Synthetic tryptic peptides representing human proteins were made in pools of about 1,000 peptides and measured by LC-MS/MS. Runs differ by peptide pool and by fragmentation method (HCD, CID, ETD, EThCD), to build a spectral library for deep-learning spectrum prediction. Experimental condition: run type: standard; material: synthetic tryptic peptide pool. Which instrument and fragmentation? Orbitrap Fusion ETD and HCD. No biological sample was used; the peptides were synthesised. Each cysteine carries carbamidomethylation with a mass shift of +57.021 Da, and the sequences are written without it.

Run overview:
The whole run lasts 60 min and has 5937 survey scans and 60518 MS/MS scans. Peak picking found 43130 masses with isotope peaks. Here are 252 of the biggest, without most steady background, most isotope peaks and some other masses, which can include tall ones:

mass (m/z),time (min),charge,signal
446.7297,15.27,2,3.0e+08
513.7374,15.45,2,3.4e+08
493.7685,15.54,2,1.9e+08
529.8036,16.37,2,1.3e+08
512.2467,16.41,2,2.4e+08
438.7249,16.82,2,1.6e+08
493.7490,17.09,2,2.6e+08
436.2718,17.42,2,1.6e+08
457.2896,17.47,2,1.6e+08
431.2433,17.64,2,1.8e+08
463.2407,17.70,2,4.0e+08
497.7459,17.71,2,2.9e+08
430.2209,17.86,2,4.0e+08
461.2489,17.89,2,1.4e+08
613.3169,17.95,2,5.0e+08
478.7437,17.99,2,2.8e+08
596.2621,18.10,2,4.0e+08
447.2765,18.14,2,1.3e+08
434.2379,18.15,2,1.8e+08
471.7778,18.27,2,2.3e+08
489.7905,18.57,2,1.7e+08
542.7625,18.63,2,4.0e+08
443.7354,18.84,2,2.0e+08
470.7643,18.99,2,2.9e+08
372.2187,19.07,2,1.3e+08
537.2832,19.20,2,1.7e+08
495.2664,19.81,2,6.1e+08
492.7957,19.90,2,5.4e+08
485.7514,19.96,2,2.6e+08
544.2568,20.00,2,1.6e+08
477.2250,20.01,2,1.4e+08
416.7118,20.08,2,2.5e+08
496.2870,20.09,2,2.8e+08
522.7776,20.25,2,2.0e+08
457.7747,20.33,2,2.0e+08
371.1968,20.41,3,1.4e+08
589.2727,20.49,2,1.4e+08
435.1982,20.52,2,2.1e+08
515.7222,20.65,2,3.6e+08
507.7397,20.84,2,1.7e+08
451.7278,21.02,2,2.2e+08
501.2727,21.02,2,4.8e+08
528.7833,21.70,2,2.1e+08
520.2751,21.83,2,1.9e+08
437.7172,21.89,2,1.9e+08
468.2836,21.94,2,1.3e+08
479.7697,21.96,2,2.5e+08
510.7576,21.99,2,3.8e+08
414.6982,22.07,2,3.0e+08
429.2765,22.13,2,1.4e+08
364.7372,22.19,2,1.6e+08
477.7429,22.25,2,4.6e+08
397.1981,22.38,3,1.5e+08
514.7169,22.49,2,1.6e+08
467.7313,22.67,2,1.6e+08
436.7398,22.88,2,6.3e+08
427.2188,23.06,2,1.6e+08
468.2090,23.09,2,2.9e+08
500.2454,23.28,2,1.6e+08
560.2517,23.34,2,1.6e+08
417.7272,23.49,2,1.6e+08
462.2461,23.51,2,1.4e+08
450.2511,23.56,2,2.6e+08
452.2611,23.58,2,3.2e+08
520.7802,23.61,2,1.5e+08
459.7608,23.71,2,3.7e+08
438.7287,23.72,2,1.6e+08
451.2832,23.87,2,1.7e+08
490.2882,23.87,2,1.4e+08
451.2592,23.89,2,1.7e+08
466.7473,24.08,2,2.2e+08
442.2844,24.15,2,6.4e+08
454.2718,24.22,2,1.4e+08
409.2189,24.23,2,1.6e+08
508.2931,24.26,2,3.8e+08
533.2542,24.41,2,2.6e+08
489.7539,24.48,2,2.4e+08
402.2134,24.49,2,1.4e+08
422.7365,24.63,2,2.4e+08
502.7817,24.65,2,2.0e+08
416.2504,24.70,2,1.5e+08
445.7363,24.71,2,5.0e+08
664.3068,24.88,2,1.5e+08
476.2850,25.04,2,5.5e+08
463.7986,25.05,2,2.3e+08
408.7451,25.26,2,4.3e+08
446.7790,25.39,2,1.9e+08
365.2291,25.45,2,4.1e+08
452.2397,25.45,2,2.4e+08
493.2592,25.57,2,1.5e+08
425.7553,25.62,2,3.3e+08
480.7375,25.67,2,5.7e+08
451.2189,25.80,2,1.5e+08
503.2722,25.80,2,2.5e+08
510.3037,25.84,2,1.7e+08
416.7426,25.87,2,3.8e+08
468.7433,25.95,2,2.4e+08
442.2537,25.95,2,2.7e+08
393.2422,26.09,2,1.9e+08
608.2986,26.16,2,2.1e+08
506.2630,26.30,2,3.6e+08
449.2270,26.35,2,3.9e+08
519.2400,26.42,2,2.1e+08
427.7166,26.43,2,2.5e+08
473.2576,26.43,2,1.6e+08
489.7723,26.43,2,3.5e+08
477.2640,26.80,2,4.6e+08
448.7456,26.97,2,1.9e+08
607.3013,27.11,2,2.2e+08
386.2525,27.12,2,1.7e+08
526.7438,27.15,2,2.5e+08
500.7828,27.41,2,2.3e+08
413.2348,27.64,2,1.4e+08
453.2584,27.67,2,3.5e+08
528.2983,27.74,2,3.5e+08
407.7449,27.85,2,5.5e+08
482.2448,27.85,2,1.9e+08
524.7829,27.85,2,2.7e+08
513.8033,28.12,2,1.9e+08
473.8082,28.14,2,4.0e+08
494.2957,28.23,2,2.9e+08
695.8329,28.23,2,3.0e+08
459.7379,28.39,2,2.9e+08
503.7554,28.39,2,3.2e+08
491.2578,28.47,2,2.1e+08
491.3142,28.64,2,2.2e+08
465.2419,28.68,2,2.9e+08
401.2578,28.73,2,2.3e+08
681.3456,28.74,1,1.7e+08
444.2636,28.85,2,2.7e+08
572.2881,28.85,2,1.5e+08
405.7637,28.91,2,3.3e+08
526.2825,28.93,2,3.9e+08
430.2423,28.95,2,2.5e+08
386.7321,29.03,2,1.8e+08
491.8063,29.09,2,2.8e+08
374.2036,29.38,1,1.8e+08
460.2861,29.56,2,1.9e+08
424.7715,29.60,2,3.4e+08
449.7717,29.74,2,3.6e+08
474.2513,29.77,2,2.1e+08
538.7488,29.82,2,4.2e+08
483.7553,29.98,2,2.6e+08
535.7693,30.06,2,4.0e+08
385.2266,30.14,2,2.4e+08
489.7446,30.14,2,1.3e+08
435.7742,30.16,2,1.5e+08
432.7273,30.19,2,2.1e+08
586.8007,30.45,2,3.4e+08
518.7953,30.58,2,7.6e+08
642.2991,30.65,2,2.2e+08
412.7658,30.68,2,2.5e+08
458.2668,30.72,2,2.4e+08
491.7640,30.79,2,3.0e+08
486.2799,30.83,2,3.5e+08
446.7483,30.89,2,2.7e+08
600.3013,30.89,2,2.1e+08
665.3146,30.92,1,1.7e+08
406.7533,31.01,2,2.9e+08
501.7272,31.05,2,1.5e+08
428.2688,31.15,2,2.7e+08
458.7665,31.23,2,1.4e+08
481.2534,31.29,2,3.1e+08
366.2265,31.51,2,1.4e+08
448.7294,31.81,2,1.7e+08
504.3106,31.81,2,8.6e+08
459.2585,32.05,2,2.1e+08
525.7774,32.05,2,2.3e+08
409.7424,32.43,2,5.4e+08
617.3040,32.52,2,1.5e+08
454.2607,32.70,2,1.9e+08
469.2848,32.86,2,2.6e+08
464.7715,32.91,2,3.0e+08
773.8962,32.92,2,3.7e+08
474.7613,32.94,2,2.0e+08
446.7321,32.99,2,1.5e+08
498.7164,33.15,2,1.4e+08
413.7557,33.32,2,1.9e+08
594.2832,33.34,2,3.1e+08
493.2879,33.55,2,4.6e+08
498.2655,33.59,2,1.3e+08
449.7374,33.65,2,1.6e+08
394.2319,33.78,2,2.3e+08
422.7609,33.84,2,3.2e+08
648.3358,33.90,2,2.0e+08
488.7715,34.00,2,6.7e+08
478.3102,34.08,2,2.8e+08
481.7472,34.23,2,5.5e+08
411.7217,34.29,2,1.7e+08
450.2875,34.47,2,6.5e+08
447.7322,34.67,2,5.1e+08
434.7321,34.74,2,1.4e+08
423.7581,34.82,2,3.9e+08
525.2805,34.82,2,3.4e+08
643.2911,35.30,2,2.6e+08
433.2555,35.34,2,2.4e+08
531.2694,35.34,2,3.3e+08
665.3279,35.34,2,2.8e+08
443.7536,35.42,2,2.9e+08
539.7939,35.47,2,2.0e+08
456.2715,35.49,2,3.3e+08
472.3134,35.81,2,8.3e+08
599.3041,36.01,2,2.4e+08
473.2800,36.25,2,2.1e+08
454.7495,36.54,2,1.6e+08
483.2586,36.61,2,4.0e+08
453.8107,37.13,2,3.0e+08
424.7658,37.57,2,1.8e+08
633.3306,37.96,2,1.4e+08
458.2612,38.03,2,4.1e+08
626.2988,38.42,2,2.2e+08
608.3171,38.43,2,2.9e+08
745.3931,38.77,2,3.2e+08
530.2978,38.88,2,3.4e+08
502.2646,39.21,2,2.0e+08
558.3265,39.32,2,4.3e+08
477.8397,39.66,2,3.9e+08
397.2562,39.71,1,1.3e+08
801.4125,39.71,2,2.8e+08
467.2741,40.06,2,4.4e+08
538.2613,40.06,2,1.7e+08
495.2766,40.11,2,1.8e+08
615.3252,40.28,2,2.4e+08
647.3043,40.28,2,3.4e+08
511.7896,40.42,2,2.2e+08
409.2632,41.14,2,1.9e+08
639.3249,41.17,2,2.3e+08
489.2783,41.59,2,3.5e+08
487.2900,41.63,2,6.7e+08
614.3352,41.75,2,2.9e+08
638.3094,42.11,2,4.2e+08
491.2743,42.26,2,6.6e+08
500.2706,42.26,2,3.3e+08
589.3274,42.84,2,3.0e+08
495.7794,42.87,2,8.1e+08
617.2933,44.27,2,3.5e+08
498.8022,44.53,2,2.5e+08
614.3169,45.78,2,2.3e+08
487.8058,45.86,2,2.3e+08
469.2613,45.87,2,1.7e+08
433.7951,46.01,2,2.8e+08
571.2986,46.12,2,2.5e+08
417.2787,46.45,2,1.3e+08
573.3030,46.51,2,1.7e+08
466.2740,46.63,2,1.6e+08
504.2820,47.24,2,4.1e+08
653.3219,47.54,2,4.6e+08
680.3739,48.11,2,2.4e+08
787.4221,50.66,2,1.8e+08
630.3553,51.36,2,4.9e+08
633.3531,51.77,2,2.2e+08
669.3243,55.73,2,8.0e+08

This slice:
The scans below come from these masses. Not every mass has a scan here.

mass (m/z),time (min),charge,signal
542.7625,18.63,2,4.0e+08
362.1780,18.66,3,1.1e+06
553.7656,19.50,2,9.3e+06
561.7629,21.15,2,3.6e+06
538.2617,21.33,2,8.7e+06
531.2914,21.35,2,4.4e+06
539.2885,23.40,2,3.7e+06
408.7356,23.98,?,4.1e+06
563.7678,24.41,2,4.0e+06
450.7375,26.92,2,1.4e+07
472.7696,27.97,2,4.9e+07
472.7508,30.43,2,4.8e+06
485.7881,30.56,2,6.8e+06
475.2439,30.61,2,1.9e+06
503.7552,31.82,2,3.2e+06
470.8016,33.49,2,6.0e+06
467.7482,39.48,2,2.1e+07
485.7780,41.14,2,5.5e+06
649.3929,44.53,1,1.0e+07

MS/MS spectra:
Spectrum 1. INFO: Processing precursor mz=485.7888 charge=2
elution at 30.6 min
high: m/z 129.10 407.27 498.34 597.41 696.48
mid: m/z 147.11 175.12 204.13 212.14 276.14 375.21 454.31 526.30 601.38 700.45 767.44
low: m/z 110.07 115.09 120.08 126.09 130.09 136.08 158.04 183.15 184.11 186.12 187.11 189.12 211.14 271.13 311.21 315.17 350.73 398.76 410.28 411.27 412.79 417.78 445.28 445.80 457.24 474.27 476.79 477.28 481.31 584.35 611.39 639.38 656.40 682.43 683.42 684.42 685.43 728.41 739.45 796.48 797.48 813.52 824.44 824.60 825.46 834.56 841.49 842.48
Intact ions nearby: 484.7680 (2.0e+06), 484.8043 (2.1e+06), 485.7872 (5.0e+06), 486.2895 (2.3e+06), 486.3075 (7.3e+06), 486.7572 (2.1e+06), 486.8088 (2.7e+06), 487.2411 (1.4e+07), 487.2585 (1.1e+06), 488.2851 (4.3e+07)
Ions assigned: 129.10 (y1-H2O), 130.09 (y1-NH3), 147.11 (y1), 158.04 (b1), 186.12 (y2-H2O), 187.11 (y2-NH3), 204.13 (y2), 271.13 (b2), 315.17 (y3-NH3), 350.73 (y6++), 398.76 (y7-NH3++), 407.27 (y7++), 445.28 (y4), 477.28 (precursor-NH3++), 526.30 (b4), 584.35 (y5-NH3), 601.38 (y5), 611.39 (a5), 639.38 (b5), 683.42 (y6-NH3), 700.45 (y6), 739.45 (a6), 767.44 (b6)
Sequence: [Acetyl]-DLVRIQGK
Chance of being right: 85%
Alternatives: none found

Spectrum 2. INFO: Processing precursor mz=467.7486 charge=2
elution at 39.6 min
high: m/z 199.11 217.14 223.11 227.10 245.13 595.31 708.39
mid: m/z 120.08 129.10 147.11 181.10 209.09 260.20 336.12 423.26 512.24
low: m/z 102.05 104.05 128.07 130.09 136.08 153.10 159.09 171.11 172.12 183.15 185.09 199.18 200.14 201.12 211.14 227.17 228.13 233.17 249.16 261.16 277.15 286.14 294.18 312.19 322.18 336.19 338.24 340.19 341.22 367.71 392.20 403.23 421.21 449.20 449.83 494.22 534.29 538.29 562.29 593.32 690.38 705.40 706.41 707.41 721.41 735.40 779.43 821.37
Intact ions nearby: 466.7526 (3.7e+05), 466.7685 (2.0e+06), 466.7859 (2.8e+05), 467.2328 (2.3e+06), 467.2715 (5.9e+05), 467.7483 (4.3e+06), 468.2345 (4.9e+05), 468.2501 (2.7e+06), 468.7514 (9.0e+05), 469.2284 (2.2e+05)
Ions assigned: 102.05 (immonium E), 128.07 (a1), 129.10 (y1-H2O), 130.09 (y1-NH3), 136.08 (immonium Y), 147.11 (y1), 171.11 (internal LG), 199.11 (a2), 209.09 (b2-H2O), 227.10 (b2), 249.16 (internal YL-CO), 260.20 (y2), 277.15 (internal YL), 286.14 (internal LGD), 312.19 (a3), 322.18 (b3-H2O), 336.12 (internal GDY), 340.19 (b3), 423.26 (y3), 449.20 (internal LGDY), 494.22 (b5-H2O), 512.24 (b5), 538.29 (y4), 595.31 (y5), 690.38 (y6-H2O), 708.39 (y6), 779.43 (y7)
Sequence: [Delta:H(2)C(2)]-EALGDYLK
Chance of being right: 85%
Alternatives: none found

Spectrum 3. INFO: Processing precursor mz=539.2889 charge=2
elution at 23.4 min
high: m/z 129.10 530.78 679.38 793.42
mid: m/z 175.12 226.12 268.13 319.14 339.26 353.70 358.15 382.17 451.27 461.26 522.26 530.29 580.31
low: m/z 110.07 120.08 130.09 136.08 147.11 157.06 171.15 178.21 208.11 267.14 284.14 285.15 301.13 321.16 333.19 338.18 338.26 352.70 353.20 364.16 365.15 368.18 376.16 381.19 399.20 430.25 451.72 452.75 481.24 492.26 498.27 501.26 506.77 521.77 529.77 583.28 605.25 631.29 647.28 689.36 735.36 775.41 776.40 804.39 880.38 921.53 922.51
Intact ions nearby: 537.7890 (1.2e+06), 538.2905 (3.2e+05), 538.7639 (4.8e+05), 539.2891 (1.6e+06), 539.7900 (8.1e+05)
Ions assigned: 136.08 (immonium Y), 157.06 (b1), 175.12 (y1), 267.14 (b2-H2O), 268.13 (b2-NH3), 285.15 (b2), 321.16 (y2-NH3), 338.18 (y2), 381.19 (b3-H2O), 382.17 (b3-NH3), 399.20 (b3), 451.27 (y3), 452.75 (y7-NH3++), 461.26 (y7++), 481.24 (b4-NH3), 498.27 (b4), 530.29 (precursor-H2O++), 530.78 (precursor-NH3++), 580.31 (y4), 679.38 (y5), 775.41 (y6-H2O), 776.40 (y6-NH3), 793.42 (y6)
Sequence: [Acetyl]-NKNVEIYR
Chance of being right: 90%
Alternatives: none found

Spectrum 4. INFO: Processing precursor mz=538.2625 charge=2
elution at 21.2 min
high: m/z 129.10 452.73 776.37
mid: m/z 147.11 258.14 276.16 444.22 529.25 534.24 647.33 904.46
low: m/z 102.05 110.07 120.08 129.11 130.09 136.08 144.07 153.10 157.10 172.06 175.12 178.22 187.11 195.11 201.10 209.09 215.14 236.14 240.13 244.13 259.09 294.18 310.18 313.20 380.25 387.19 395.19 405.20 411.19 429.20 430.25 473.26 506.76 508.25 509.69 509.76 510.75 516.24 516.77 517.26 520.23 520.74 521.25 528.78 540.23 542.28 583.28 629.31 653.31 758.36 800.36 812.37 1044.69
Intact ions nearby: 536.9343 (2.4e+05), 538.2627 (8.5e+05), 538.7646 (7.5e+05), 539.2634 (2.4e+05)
Ions assigned: 102.05 (immonium E), 129.10 (y1-H2O), 130.09 (y1-NH3), 144.07 (a1), 147.11 (y1), 172.06 (b1), 258.14 (y2-H2O), 259.09 (internal EE), 276.16 (y2), 387.19 (y3-H2O), 405.20 (y3), 411.19 (b3-H2O), 429.20 (b3), 444.22 (y7-NH3++), 452.73 (y7++), 529.25 (precursor-H2O++), 534.24 (y4), 542.28 (b4), 629.31 (y5-H2O), 647.33 (y5), 653.31 (b5-H2O), 758.36 (y6-H2O), 776.37 (y6), 800.36 (b6), 904.46 (y7)
Sequence: [Acetyl]-EKELEEEK
Chance of being right: 90%
Alternatives: none found

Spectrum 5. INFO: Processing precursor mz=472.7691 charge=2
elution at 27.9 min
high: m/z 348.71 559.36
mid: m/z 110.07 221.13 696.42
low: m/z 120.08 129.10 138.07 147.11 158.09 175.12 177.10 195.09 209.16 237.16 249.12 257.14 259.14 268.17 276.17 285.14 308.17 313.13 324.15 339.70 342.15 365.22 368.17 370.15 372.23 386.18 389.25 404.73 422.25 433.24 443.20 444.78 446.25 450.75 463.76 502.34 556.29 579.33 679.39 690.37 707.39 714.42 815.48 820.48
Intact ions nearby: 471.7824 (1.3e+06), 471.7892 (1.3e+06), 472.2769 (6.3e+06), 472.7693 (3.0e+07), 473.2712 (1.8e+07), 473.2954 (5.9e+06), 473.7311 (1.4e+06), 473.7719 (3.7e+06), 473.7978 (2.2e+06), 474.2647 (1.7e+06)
Ions assigned: 110.07 (immonium H), 120.08 (immonium F), 158.09 (y1-NH3), 175.12 (y1), 195.09 (internal HG), 221.13 (a2), 249.12 (b2), 257.14 (internal FH-CO), 259.14 (y2-NH3), 276.17 (y2), 285.14 (internal FH), 308.17 (internal HGL), 339.70 (y6-H2O++), 342.15 (internal FHG), 348.71 (y6++), 368.17 (b3-H2O), 372.23 (y3-NH3), 386.18 (b3), 389.25 (y3), 422.25 (y7++), 443.20 (b4), 463.76 (precursor-H2O++), 502.34 (y4), 556.29 (b5), 559.36 (y5), 679.39 (y6-NH3), 696.42 (y6)
Sequence: TFHGLLTR
Chance of being right: 99%
Alternatives: none found

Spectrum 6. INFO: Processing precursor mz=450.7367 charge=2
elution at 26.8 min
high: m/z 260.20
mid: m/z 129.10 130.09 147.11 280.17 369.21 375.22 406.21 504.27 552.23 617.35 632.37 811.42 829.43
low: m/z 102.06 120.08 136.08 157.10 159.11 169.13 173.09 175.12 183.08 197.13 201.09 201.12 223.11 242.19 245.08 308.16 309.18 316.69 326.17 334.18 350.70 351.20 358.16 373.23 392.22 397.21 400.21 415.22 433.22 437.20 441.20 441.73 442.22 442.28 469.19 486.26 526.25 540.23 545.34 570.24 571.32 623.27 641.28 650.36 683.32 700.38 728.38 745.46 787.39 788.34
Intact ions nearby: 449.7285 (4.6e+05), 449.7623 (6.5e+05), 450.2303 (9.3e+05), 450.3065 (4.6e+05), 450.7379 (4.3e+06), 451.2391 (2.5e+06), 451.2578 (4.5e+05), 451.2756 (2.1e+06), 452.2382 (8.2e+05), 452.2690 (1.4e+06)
Ions assigned: 102.06 (immonium E), 129.10 (y1-H2O), 130.09 (y1-NH3), 147.11 (y1), 169.13 (internal T[Dehydrated]L-CO), 173.09 (a2), 183.08 (b2-H2O), 197.13 (internal T[Dehydrated]L), 201.09 (b2), 242.19 (y2-H2O), 245.08 (internal ED), 260.20 (y2), 308.16 (internal ET[Dehydrated]L-H2O), 309.18 (y5++), 326.17 (internal ET[Dehydrated]L), 358.16 (internal LED), 369.21 (a4), 375.22 (y3), 397.21 (b4), 406.21 (y7-H2O++), 415.22 (y7++), 441.20 (internal T[Dehydrated]LED), 441.73 (precursor-H2O++), 486.26 (y4-H2O), 504.27 (y4), 526.25 (b5), 617.35 (y5), 623.27 (b6-H2O), 641.28 (b6), 700.38 (y6), 811.42 (y7-H2O), 829.43 (y7)
Sequence: AET[Dehydrated]LEDLK
Chance of being right: 85%
Alternatives: AE[Dehydrated]TLEDLK [5%]

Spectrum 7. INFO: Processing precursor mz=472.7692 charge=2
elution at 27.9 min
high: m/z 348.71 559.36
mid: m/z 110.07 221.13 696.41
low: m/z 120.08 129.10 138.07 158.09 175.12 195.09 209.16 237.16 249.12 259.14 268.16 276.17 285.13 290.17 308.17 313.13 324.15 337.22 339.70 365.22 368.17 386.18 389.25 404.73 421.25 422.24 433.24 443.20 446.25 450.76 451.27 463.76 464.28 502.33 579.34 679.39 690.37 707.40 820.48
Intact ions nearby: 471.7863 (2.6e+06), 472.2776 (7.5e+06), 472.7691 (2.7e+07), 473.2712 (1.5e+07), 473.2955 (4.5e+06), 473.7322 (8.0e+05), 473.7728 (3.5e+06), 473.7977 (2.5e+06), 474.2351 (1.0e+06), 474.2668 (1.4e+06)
The same precursor as scan 5 and at about the same time. Shared peaks include that scan's y1, y2, y3, y4, y5, y6, y6++ and y7++.
Ions assigned: 110.07 (immonium H), 120.08 (immonium F), 158.09 (y1-NH3), 175.12 (y1), 195.09 (internal HG), 221.13 (a2), 249.12 (b2), 259.14 (y2-NH3), 276.17 (y2), 285.13 (internal FH), 308.17 (internal HGL), 339.70 (y6-H2O++), 348.71 (y6++), 368.17 (b3-H2O), 386.18 (b3), 389.25 (y3), 421.25 (internal HGLL), 422.24 (y7++), 443.20 (b4), 463.76 (precursor-H2O++), 502.33 (y4), 559.36 (y5), 679.39 (y6-NH3), 696.41 (y6)
Sequence: TFHGLLTR
Chance of being right: 99%
Alternatives: none found

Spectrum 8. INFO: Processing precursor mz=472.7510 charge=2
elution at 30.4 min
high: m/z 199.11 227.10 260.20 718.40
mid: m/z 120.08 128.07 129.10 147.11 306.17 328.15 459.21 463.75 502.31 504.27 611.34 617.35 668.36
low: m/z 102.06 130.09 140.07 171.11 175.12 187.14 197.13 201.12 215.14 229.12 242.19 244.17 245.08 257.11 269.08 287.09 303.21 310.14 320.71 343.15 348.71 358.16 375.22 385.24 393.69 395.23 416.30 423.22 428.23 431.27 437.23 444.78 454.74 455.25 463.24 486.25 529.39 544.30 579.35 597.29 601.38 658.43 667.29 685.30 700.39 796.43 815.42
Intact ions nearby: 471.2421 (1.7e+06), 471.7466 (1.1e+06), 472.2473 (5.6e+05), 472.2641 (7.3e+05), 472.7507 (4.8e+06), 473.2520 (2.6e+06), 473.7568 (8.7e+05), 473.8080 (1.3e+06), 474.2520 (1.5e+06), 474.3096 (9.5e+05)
Relative to scan 6, this peptide measures about 44.03 Da heavier. Shared peaks include scan 6's y1, y2, y3, y4 and y5. Moved by the same mass: scan 6's b6 to 685.30.
Ions assigned: 102.06 (immonium E), 129.10 (y1-H2O), 130.09 (y1-NH3), 147.11 (y1), 187.14 (internal TL-CO), 197.13 (internal TL-H2O), 199.11 (a2), 201.12 (internal DL-CO), 215.14 (internal TL), 227.10 (b2), 229.12 (internal DL), 242.19 (y2-H2O), 245.08 (internal ED), 260.20 (y2), 310.14 (b3-H2O), 328.15 (b3), 358.16 (internal LED), 375.22 (y3), 423.22 (b4-H2O), 459.21 (internal TLED), 463.75 (precursor-H2O++), 486.25 (y4-H2O), 504.27 (y4), 617.35 (y5), 667.29 (b6-H2O), 685.30 (b6), 700.39 (y6-H2O), 718.40 (y6)
Sequence: [Delta:H(2)C(2)]-AETLEDLK
Chance of being right: 80%
Alternatives: none found

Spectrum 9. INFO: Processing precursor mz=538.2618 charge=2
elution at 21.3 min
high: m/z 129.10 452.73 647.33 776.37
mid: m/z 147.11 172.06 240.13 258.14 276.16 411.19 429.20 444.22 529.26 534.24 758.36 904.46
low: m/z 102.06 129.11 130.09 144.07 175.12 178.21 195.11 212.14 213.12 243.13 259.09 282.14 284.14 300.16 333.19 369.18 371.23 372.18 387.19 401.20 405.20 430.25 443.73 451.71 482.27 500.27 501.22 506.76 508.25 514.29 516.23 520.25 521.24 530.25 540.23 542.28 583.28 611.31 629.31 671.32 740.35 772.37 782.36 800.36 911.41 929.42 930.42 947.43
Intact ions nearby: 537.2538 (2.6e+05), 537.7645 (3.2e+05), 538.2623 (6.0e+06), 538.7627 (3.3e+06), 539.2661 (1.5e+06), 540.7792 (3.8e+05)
The same precursor as scan 4 and at about the same time. Shared peaks include that scan's y1, y2, y3, y4, y5, y6, y7 and y7++.
Ions assigned: 102.06 (immonium E), 129.10 (y1-H2O), 130.09 (y1-NH3), 144.07 (a1), 147.11 (y1), 172.06 (b1), 243.13 (internal EL), 258.14 (y2-H2O), 259.09 (internal EE), 276.16 (y2), 282.14 (b2-H2O), 300.16 (b2), 371.23 (internal KEL), 372.18 (internal ELE), 387.19 (y3-H2O), 401.20 (a3), 405.20 (y3), 411.19 (b3-H2O), 429.20 (b3), 443.73 (y7-H2O++), 444.22 (y7-NH3++), 452.73 (y7++), 500.27 (internal KELE), 501.22 (internal ELEE), 514.29 (a4), 516.23 (y4-H2O), 529.26 (precursor-H2O++), 534.24 (y4), 542.28 (b4), 629.31 (y5-H2O), 647.33 (y5), 671.32 (b5), 758.36 (y6-H2O), 772.37 (a6), 776.37 (y6), 782.36 (b6-H2O), 800.36 (b6), 904.46 (y7), 929.42 (b7)
Sequence: [Acetyl]-EKELEEEK
Chance of being right: 90%
Alternatives: none found

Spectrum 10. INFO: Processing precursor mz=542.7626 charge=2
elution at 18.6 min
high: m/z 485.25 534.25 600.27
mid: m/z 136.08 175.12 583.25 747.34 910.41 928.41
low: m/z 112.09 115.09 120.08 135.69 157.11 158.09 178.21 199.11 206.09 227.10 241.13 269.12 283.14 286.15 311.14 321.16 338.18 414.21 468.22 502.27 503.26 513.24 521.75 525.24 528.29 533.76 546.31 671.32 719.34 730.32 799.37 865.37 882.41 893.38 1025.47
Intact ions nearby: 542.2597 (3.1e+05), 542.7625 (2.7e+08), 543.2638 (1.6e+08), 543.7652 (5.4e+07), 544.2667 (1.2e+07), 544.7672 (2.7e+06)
Ions assigned: 112.09 (immonium R-NH3), 120.08 (immonium F), 136.08 (immonium Y), 157.11 (y1-H2O), 158.09 (y1-NH3), 175.12 (y1), 269.12 (b2-NH3), 283.14 (internal FY-CO), 286.15 (b2), 311.14 (internal FY), 321.16 (y2-NH3), 338.18 (y2), 414.21 (b3), 468.22 (b4-NH3), 485.25 (b4), 533.76 (precursor-H2O++), 534.25 (precursor-NH3++), 583.25 (b5-NH3), 600.27 (b5), 671.32 (y5), 719.34 (a6), 730.32 (b6-NH3), 747.34 (b6), 799.37 (y6), 882.41 (a7), 893.38 (b7-NH3), 910.41 (b7), 928.41 (y7)
Sequence: REQADFYR
Chance of being right: 99%
Alternatives: none found

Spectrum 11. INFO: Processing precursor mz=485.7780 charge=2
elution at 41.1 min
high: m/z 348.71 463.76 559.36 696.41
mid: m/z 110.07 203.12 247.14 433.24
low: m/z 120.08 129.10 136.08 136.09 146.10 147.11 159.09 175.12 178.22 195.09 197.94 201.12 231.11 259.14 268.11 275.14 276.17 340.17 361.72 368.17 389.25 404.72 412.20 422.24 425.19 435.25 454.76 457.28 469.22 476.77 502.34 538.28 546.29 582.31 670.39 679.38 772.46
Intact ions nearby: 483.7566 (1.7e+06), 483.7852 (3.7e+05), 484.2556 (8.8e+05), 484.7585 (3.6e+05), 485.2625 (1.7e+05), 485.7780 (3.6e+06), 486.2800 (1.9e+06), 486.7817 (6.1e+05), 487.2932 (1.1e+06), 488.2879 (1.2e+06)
Against scan 7, this peptide measures about 26.02 Da heavier. Recurring here: scan 7's y1, y2, y3, y4, y5, y6, y6++ and y7++. Shifted by that mass: that scan's b2 to 275.14, b3 to 412.20, b4 to 469.22.
Ions assigned: 110.07 (immonium H), 120.08 (immonium F), 175.12 (y1), 195.09 (internal HG), 247.14 (a2), 259.14 (y2-NH3), 275.14 (b2), 276.17 (y2), 348.71 (y6++), 389.25 (y3), 412.20 (b3), 422.24 (y7++), 469.22 (b4), 476.77 (precursor-H2O++), 502.34 (y4), 559.36 (y5), 582.31 (b5), 679.38 (y6-NH3), 696.41 (y6)
Sequence: [Delta:H(2)C(2)]-TFHGLLTR
Chance of being right: 80%
Alternatives: none found

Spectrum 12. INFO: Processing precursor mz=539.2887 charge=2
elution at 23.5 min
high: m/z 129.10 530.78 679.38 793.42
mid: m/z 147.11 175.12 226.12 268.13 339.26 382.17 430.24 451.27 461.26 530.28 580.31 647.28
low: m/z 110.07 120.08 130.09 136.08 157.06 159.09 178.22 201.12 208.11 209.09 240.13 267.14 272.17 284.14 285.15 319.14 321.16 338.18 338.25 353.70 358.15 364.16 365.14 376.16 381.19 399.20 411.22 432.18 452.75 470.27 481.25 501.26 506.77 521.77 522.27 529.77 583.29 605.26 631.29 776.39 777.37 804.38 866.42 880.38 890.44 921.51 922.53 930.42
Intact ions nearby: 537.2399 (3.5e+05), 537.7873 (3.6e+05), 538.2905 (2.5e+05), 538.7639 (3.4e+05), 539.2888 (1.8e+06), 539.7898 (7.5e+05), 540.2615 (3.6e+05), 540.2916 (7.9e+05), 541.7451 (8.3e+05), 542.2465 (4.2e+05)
The same precursor as scan 3 and at about the same time. The peaks in common include that scan's b3, y1, y2, y3, y4, y5, y6 and y7++.
Ions assigned: 136.08 (immonium Y), 157.06 (b1), 175.12 (y1), 267.14 (b2-H2O), 268.13 (b2-NH3), 285.15 (b2), 321.16 (y2-NH3), 338.18 (y2), 381.19 (b3-H2O), 382.17 (b3-NH3), 399.20 (b3), 451.27 (y3), 452.75 (y7-NH3++), 461.26 (y7++), 530.28 (precursor-H2O++), 530.78 (precursor-NH3++), 580.31 (y4), 679.38 (y5), 776.39 (y6-NH3), 793.42 (y6), 921.51 (y7)
Sequence: [Acetyl]-NKNVEIYR
Chance of being right: 90%
Alternatives: none found

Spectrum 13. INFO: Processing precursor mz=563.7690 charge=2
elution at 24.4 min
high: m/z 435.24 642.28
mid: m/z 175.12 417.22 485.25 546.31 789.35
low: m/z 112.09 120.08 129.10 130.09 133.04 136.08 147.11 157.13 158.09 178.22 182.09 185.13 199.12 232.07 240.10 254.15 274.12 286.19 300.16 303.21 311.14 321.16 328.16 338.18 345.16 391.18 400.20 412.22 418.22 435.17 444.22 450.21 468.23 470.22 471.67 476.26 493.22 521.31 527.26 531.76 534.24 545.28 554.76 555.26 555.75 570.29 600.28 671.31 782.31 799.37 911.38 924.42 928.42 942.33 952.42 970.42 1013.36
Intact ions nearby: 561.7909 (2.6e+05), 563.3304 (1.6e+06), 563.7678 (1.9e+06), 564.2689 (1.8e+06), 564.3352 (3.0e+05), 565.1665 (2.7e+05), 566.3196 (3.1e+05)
Relative to scan 10, this peptide measures about 42.01 Da heavier. Recurring here: scan 10's y1, y2, y5, y6 and y7. Moved by the same mass: scan 10's b2 to 328.16, b4 to 527.26, b5 to 642.28, b6 to 789.35, b7 to 952.42.
Ions assigned: 112.09 (immonium R-NH3), 120.08 (immonium F), 136.08 (immonium Y), 158.09 (y1-NH3), 175.12 (y1), 199.12 (b1), 300.16 (a2), 311.14 (b2-NH3), 321.16 (y2-NH3), 328.16 (b2), 338.18 (y2), 391.18 (y6-H2O++), 468.23 (y3-NH3), 485.25 (y3), 527.26 (b4), 554.76 (precursor-H2O++), 555.26 (precursor-NH3++), 600.28 (y4), 642.28 (b5), 671.31 (y5), 789.35 (b6), 799.37 (y6), 911.38 (y7-NH3), 924.42 (a7), 928.42 (y7), 952.42 (b7)
Sequence: [Acetyl]-REQADFYR
Chance of being right: 85%
Alternatives: none found

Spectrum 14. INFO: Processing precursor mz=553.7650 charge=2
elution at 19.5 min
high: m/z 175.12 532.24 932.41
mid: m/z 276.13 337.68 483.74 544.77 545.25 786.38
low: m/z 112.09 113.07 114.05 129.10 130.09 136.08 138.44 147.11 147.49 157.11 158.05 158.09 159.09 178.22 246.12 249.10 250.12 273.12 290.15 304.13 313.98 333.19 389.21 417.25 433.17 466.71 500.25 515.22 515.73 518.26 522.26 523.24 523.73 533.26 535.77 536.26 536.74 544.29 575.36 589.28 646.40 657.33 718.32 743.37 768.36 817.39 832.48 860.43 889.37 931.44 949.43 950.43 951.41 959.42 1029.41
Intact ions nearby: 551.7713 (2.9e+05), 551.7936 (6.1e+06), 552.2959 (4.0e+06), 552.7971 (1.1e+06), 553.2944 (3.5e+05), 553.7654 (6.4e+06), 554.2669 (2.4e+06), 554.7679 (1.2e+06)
Ions assigned: 112.09 (immonium R-NH3), 113.07 (a1), 136.08 (immonium Y), 157.11 (y1-H2O), 158.09 (y1-NH3), 175.12 (y1), 273.12 (y2-NH3), 276.13 (a2), 290.15 (y2), 304.13 (b2), 337.68 (y5++), 389.21 (y3), 433.17 (b3), 466.71 (b7++), 483.74 (y7++), 500.25 (y4-H2O), 518.26 (y4), 545.25 (precursor-NH3++), 589.28 (b4), 657.33 (y5-NH3), 718.32 (b5), 786.38 (y6-NH3), 817.39 (b6), 932.41 (b7), 949.43 (y7-NH3)
Sequence: [Delta:H(2)C(2)]-NYEREVDR
Chance of being right: 90%
Alternatives: none found

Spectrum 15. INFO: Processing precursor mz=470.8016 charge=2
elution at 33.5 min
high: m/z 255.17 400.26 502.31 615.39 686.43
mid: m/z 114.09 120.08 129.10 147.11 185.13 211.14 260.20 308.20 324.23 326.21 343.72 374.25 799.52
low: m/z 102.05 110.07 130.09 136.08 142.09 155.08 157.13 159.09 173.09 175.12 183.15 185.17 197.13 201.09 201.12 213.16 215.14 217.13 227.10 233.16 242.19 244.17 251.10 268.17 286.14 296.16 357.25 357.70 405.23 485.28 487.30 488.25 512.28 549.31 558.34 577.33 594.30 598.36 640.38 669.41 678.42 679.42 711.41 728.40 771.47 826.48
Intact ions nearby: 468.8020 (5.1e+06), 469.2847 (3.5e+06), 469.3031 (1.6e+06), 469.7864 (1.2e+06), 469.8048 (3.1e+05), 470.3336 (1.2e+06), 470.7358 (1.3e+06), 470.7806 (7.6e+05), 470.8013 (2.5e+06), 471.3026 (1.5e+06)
Ions assigned: 114.09 (a1), 129.10 (y1-H2O), 130.09 (y1-NH3), 142.09 (b1), 147.11 (y1), 157.13 (internal LA-CO), 185.13 (internal LA), 255.17 (b2), 308.20 (y5++), 326.21 (b3), 343.72 (y6++), 374.25 (y3), 400.26 (y7++), 485.28 (y4-NH3), 502.31 (y4), 615.39 (y5), 669.41 (y6-NH3), 686.43 (y6), 799.52 (y7)
Sequence: [Acetyl]-VLALQARK
Chance of being right: 85%
Alternatives: none found

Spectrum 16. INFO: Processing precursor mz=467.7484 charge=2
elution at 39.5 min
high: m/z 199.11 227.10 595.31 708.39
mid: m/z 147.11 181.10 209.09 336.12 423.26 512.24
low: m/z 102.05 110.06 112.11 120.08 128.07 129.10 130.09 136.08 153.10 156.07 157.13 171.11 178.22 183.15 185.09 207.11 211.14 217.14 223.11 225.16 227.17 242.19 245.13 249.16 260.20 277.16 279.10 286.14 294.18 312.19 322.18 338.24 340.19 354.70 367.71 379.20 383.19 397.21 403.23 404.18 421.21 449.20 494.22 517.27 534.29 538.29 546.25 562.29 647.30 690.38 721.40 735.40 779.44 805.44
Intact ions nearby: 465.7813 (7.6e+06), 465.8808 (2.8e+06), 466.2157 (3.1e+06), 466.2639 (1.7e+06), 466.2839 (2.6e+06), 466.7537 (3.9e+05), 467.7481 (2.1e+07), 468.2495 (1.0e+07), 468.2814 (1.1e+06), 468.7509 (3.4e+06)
The same precursor as scan 2 and at about the same time. Shared peaks include that scan's b5, y1, y2, y3, y4, y5, y6 and y7.
Ions assigned: 102.05 (immonium E), 128.07 (a1), 129.10 (y1-H2O), 130.09 (y1-NH3), 136.08 (immonium Y), 147.11 (y1), 156.07 (b1), 171.11 (internal LG), 199.11 (a2), 209.09 (b2-H2O), 227.10 (b2), 242.19 (y2-H2O), 249.16 (internal YL-CO), 260.20 (y2), 277.16 (internal YL), 279.10 (internal DY), 286.14 (internal LGD), 312.19 (a3), 322.18 (b3-H2O), 336.12 (internal GDY), 340.19 (b3), 354.70 (y6++), 379.20 (b4-H2O), 397.21 (b4), 423.26 (y3), 449.20 (internal LGDY), 494.22 (b5-H2O), 512.24 (b5), 538.29 (y4), 595.31 (y5), 690.38 (y6-H2O), 708.39 (y6), 779.44 (y7)
Sequence: [Delta:H(2)C(2)]-EALGDYLK
Chance of being right: 85%
Alternatives: none found

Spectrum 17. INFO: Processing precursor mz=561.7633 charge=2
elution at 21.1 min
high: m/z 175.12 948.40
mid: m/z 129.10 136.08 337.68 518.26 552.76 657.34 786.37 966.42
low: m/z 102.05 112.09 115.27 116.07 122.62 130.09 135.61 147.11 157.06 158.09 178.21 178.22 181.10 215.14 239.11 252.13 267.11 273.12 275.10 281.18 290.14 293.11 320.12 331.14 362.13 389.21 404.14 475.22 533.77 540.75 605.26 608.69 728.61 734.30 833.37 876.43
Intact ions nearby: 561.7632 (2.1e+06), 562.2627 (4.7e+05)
Relative to scan 14, this peptide measures about 16.00 Da heavier. Recurring here: scan 14's y1, y2, y3, y4 and y5++. Shifted by that mass: that scan's b2 to 320.12, b4 to 605.26, b5 to 734.30, b6 to 833.37, b7 to 948.40.
Ions assigned: 102.05 (immonium E), 112.09 (immonium R-NH3), 136.08 (immonium Y), 157.06 (b1), 158.09 (y1-NH3), 175.12 (y1), 273.12 (y2-NH3), 275.10 (internal YE-H2O), 290.14 (y2), 293.11 (internal YE), 320.12 (b2), 337.68 (y5++), 389.21 (y3), 475.22 (y7-NH3++), 518.26 (y4), 552.76 (precursor-H2O++), 605.26 (b4), 657.34 (y5-NH3), 734.30 (b5), 786.37 (y6-NH3), 833.37 (b6), 948.40 (b7)
Sequence: [Acetyl]-NYEREVDR
Chance of being right: 90%
Alternatives: none found

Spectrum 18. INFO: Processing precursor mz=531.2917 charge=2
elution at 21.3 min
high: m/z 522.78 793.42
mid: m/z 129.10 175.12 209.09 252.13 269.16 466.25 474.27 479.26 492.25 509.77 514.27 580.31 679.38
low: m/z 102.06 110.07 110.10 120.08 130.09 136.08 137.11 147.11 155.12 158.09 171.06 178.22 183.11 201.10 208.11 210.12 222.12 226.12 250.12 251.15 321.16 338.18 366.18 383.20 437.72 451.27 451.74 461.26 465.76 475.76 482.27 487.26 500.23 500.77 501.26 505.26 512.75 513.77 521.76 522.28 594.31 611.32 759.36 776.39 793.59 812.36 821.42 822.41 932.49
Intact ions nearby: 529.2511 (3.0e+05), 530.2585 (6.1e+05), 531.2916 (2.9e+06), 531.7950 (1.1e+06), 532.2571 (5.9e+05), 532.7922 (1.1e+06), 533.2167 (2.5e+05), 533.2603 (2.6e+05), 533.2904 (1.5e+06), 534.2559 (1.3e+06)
Compared with scan 12, the neutral mass is about 15.99 Da lighter. The peaks in common include that scan's y1, y2, y3, y4, y5, y6 and y7++. Shifted by that mass: scan 12's b2 to 269.16, b3 to 383.20.
Ions assigned: 102.06 (immonium E), 136.08 (immonium Y), 158.09 (y1-NH3), 175.12 (y1), 251.15 (b2-H2O), 252.13 (b2-NH3), 269.16 (b2), 321.16 (y2-NH3), 338.18 (y2), 366.18 (b3-NH3), 383.20 (b3), 451.27 (y3), 461.26 (y7++), 482.27 (b4), 522.78 (precursor-NH3++), 580.31 (y4), 611.32 (b5), 679.38 (y5), 776.39 (y6-NH3), 793.42 (y6)
Sequence: [Delta:H(2)C(2)]-NKNVEIYR
Chance of being right: 85%
Alternatives: none found

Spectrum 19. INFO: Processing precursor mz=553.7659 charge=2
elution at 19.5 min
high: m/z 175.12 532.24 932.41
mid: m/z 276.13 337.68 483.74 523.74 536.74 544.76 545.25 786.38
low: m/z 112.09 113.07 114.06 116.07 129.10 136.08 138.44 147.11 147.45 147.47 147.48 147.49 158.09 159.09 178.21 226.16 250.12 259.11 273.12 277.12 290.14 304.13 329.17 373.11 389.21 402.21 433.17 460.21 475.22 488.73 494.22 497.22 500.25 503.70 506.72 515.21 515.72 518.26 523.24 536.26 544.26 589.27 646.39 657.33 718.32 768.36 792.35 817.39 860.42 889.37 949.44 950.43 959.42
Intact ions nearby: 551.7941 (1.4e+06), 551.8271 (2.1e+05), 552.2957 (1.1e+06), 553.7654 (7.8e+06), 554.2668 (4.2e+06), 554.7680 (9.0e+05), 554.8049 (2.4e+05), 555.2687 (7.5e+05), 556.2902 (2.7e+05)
Same precursor as scan 14 and at about the same time. Shared peaks include scan 14's b6, b7, y1, y2, y3, y4, y5++ and y7++.
Ions assigned: 112.09 (immonium R-NH3), 113.07 (a1), 136.08 (immonium Y), 158.09 (y1-NH3), 175.12 (y1), 273.12 (y2-NH3), 276.13 (a2), 290.14 (y2), 304.13 (b2), 329.17 (y5-NH3++), 337.68 (y5++), 389.21 (y3), 402.21 (y6++), 433.17 (b3), 475.22 (y7-NH3++), 483.74 (y7++), 500.25 (y4-H2O), 518.26 (y4), 544.76 (precursor-H2O++), 545.25 (precursor-NH3++), 589.27 (b4), 657.33 (y5-NH3), 718.32 (b5), 786.38 (y6-NH3), 817.39 (b6), 932.41 (b7), 949.44 (y7-NH3)
Sequence: [Delta:H(2)C(2)]-NYEREVDR
Chance of being right: 85%
Alternatives: none found

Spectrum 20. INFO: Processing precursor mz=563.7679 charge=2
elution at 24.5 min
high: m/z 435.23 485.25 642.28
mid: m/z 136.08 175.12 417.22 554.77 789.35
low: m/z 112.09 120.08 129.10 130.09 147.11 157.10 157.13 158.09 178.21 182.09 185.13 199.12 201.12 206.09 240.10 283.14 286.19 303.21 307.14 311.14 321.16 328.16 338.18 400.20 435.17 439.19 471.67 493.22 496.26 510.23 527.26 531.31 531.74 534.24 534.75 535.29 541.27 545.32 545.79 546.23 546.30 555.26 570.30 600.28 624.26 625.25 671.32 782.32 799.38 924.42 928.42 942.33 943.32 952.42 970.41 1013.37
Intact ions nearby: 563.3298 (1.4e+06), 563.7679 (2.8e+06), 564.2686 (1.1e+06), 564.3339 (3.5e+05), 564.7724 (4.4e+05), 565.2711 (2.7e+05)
The same precursor as scan 13 and at about the same time. Shared peaks include that scan's b7, y1, y2, y3, y4, y5, y6 and y7.
Ions assigned: 112.09 (immonium R-NH3), 120.08 (immonium F), 136.08 (immonium Y), 158.09 (y1-NH3), 175.12 (y1), 199.12 (b1), 311.14 (b2-NH3), 321.16 (y2-NH3), 328.16 (b2), 338.18 (y2), 400.20 (y6++), 439.19 (b3-NH3), 485.25 (y3), 510.23 (b4-NH3), 527.26 (b4), 554.77 (precursor-H2O++), 555.26 (precursor-NH3++), 600.28 (y4), 625.25 (b5-NH3), 642.28 (b5), 671.32 (y5), 789.35 (b6), 799.38 (y6), 924.42 (a7), 928.42 (y7), 952.42 (b7)
Sequence: [Acetyl]-REQADFYR
Chance of being right: 85%
Alternatives: none found

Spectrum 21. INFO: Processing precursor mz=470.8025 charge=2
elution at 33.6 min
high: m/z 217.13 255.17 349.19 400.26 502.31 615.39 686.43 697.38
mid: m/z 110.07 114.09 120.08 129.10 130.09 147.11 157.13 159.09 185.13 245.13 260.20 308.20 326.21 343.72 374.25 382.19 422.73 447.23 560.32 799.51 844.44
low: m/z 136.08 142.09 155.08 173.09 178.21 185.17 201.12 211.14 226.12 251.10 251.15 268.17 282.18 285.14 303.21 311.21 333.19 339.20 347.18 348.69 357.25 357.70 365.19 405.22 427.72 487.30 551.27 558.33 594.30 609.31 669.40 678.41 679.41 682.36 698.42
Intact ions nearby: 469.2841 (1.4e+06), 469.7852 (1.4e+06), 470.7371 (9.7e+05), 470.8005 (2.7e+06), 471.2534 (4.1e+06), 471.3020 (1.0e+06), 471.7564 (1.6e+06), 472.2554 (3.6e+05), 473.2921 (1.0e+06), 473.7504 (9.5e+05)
The same precursor as scan 15 and at about the same time. Shared peaks include scan 15's y3, y4, y5, y5++, y6, y6++, y7 and y7++.
Ions assigned: 114.09 (a1), 129.10 (y1-H2O), 130.09 (y1-NH3), 142.09 (b1), 147.11 (y1), 157.13 (internal LA-CO), 185.13 (internal LA), 255.17 (b2), 303.21 (y2), 308.20 (y5++), 326.21 (b3), 343.72 (y6++), 374.25 (y3), 400.26 (y7++), 502.31 (y4), 615.39 (y5), 669.40 (y6-NH3), 686.43 (y6), 799.51 (y7)
Sequence: [Acetyl]-VLALQARK
Chance of being right: 85%
Alternatives: none found

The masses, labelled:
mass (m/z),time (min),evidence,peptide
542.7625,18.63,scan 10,REQADFYR
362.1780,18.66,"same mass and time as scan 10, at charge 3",REQADFYR
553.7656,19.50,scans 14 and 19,[Delta:H(2)C(2)]-NYEREVDR
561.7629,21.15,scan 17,[Acetyl]-NYEREVDR
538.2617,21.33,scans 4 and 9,[Acetyl]-EKELEEEK
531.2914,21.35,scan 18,[Delta:H(2)C(2)]-NKNVEIYR
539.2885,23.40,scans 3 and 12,[Acetyl]-NKNVEIYR
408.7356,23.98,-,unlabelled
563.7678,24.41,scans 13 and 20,[Acetyl]-REQADFYR
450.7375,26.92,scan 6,AET[Dehydrated]LEDLK (site uncertain)
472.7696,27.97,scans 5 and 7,TFHGLLTR
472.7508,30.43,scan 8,[Delta:H(2)C(2)]-AETLEDLK (uncertain)
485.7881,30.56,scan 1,[Acetyl]-DLVRIQGK
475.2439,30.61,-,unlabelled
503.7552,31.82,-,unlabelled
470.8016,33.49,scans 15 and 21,[Acetyl]-VLALQARK
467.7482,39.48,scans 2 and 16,[Delta:H(2)C(2)]-EALGDYLK
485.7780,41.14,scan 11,[Delta:H(2)C(2)]-TFHGLLTR (uncertain)
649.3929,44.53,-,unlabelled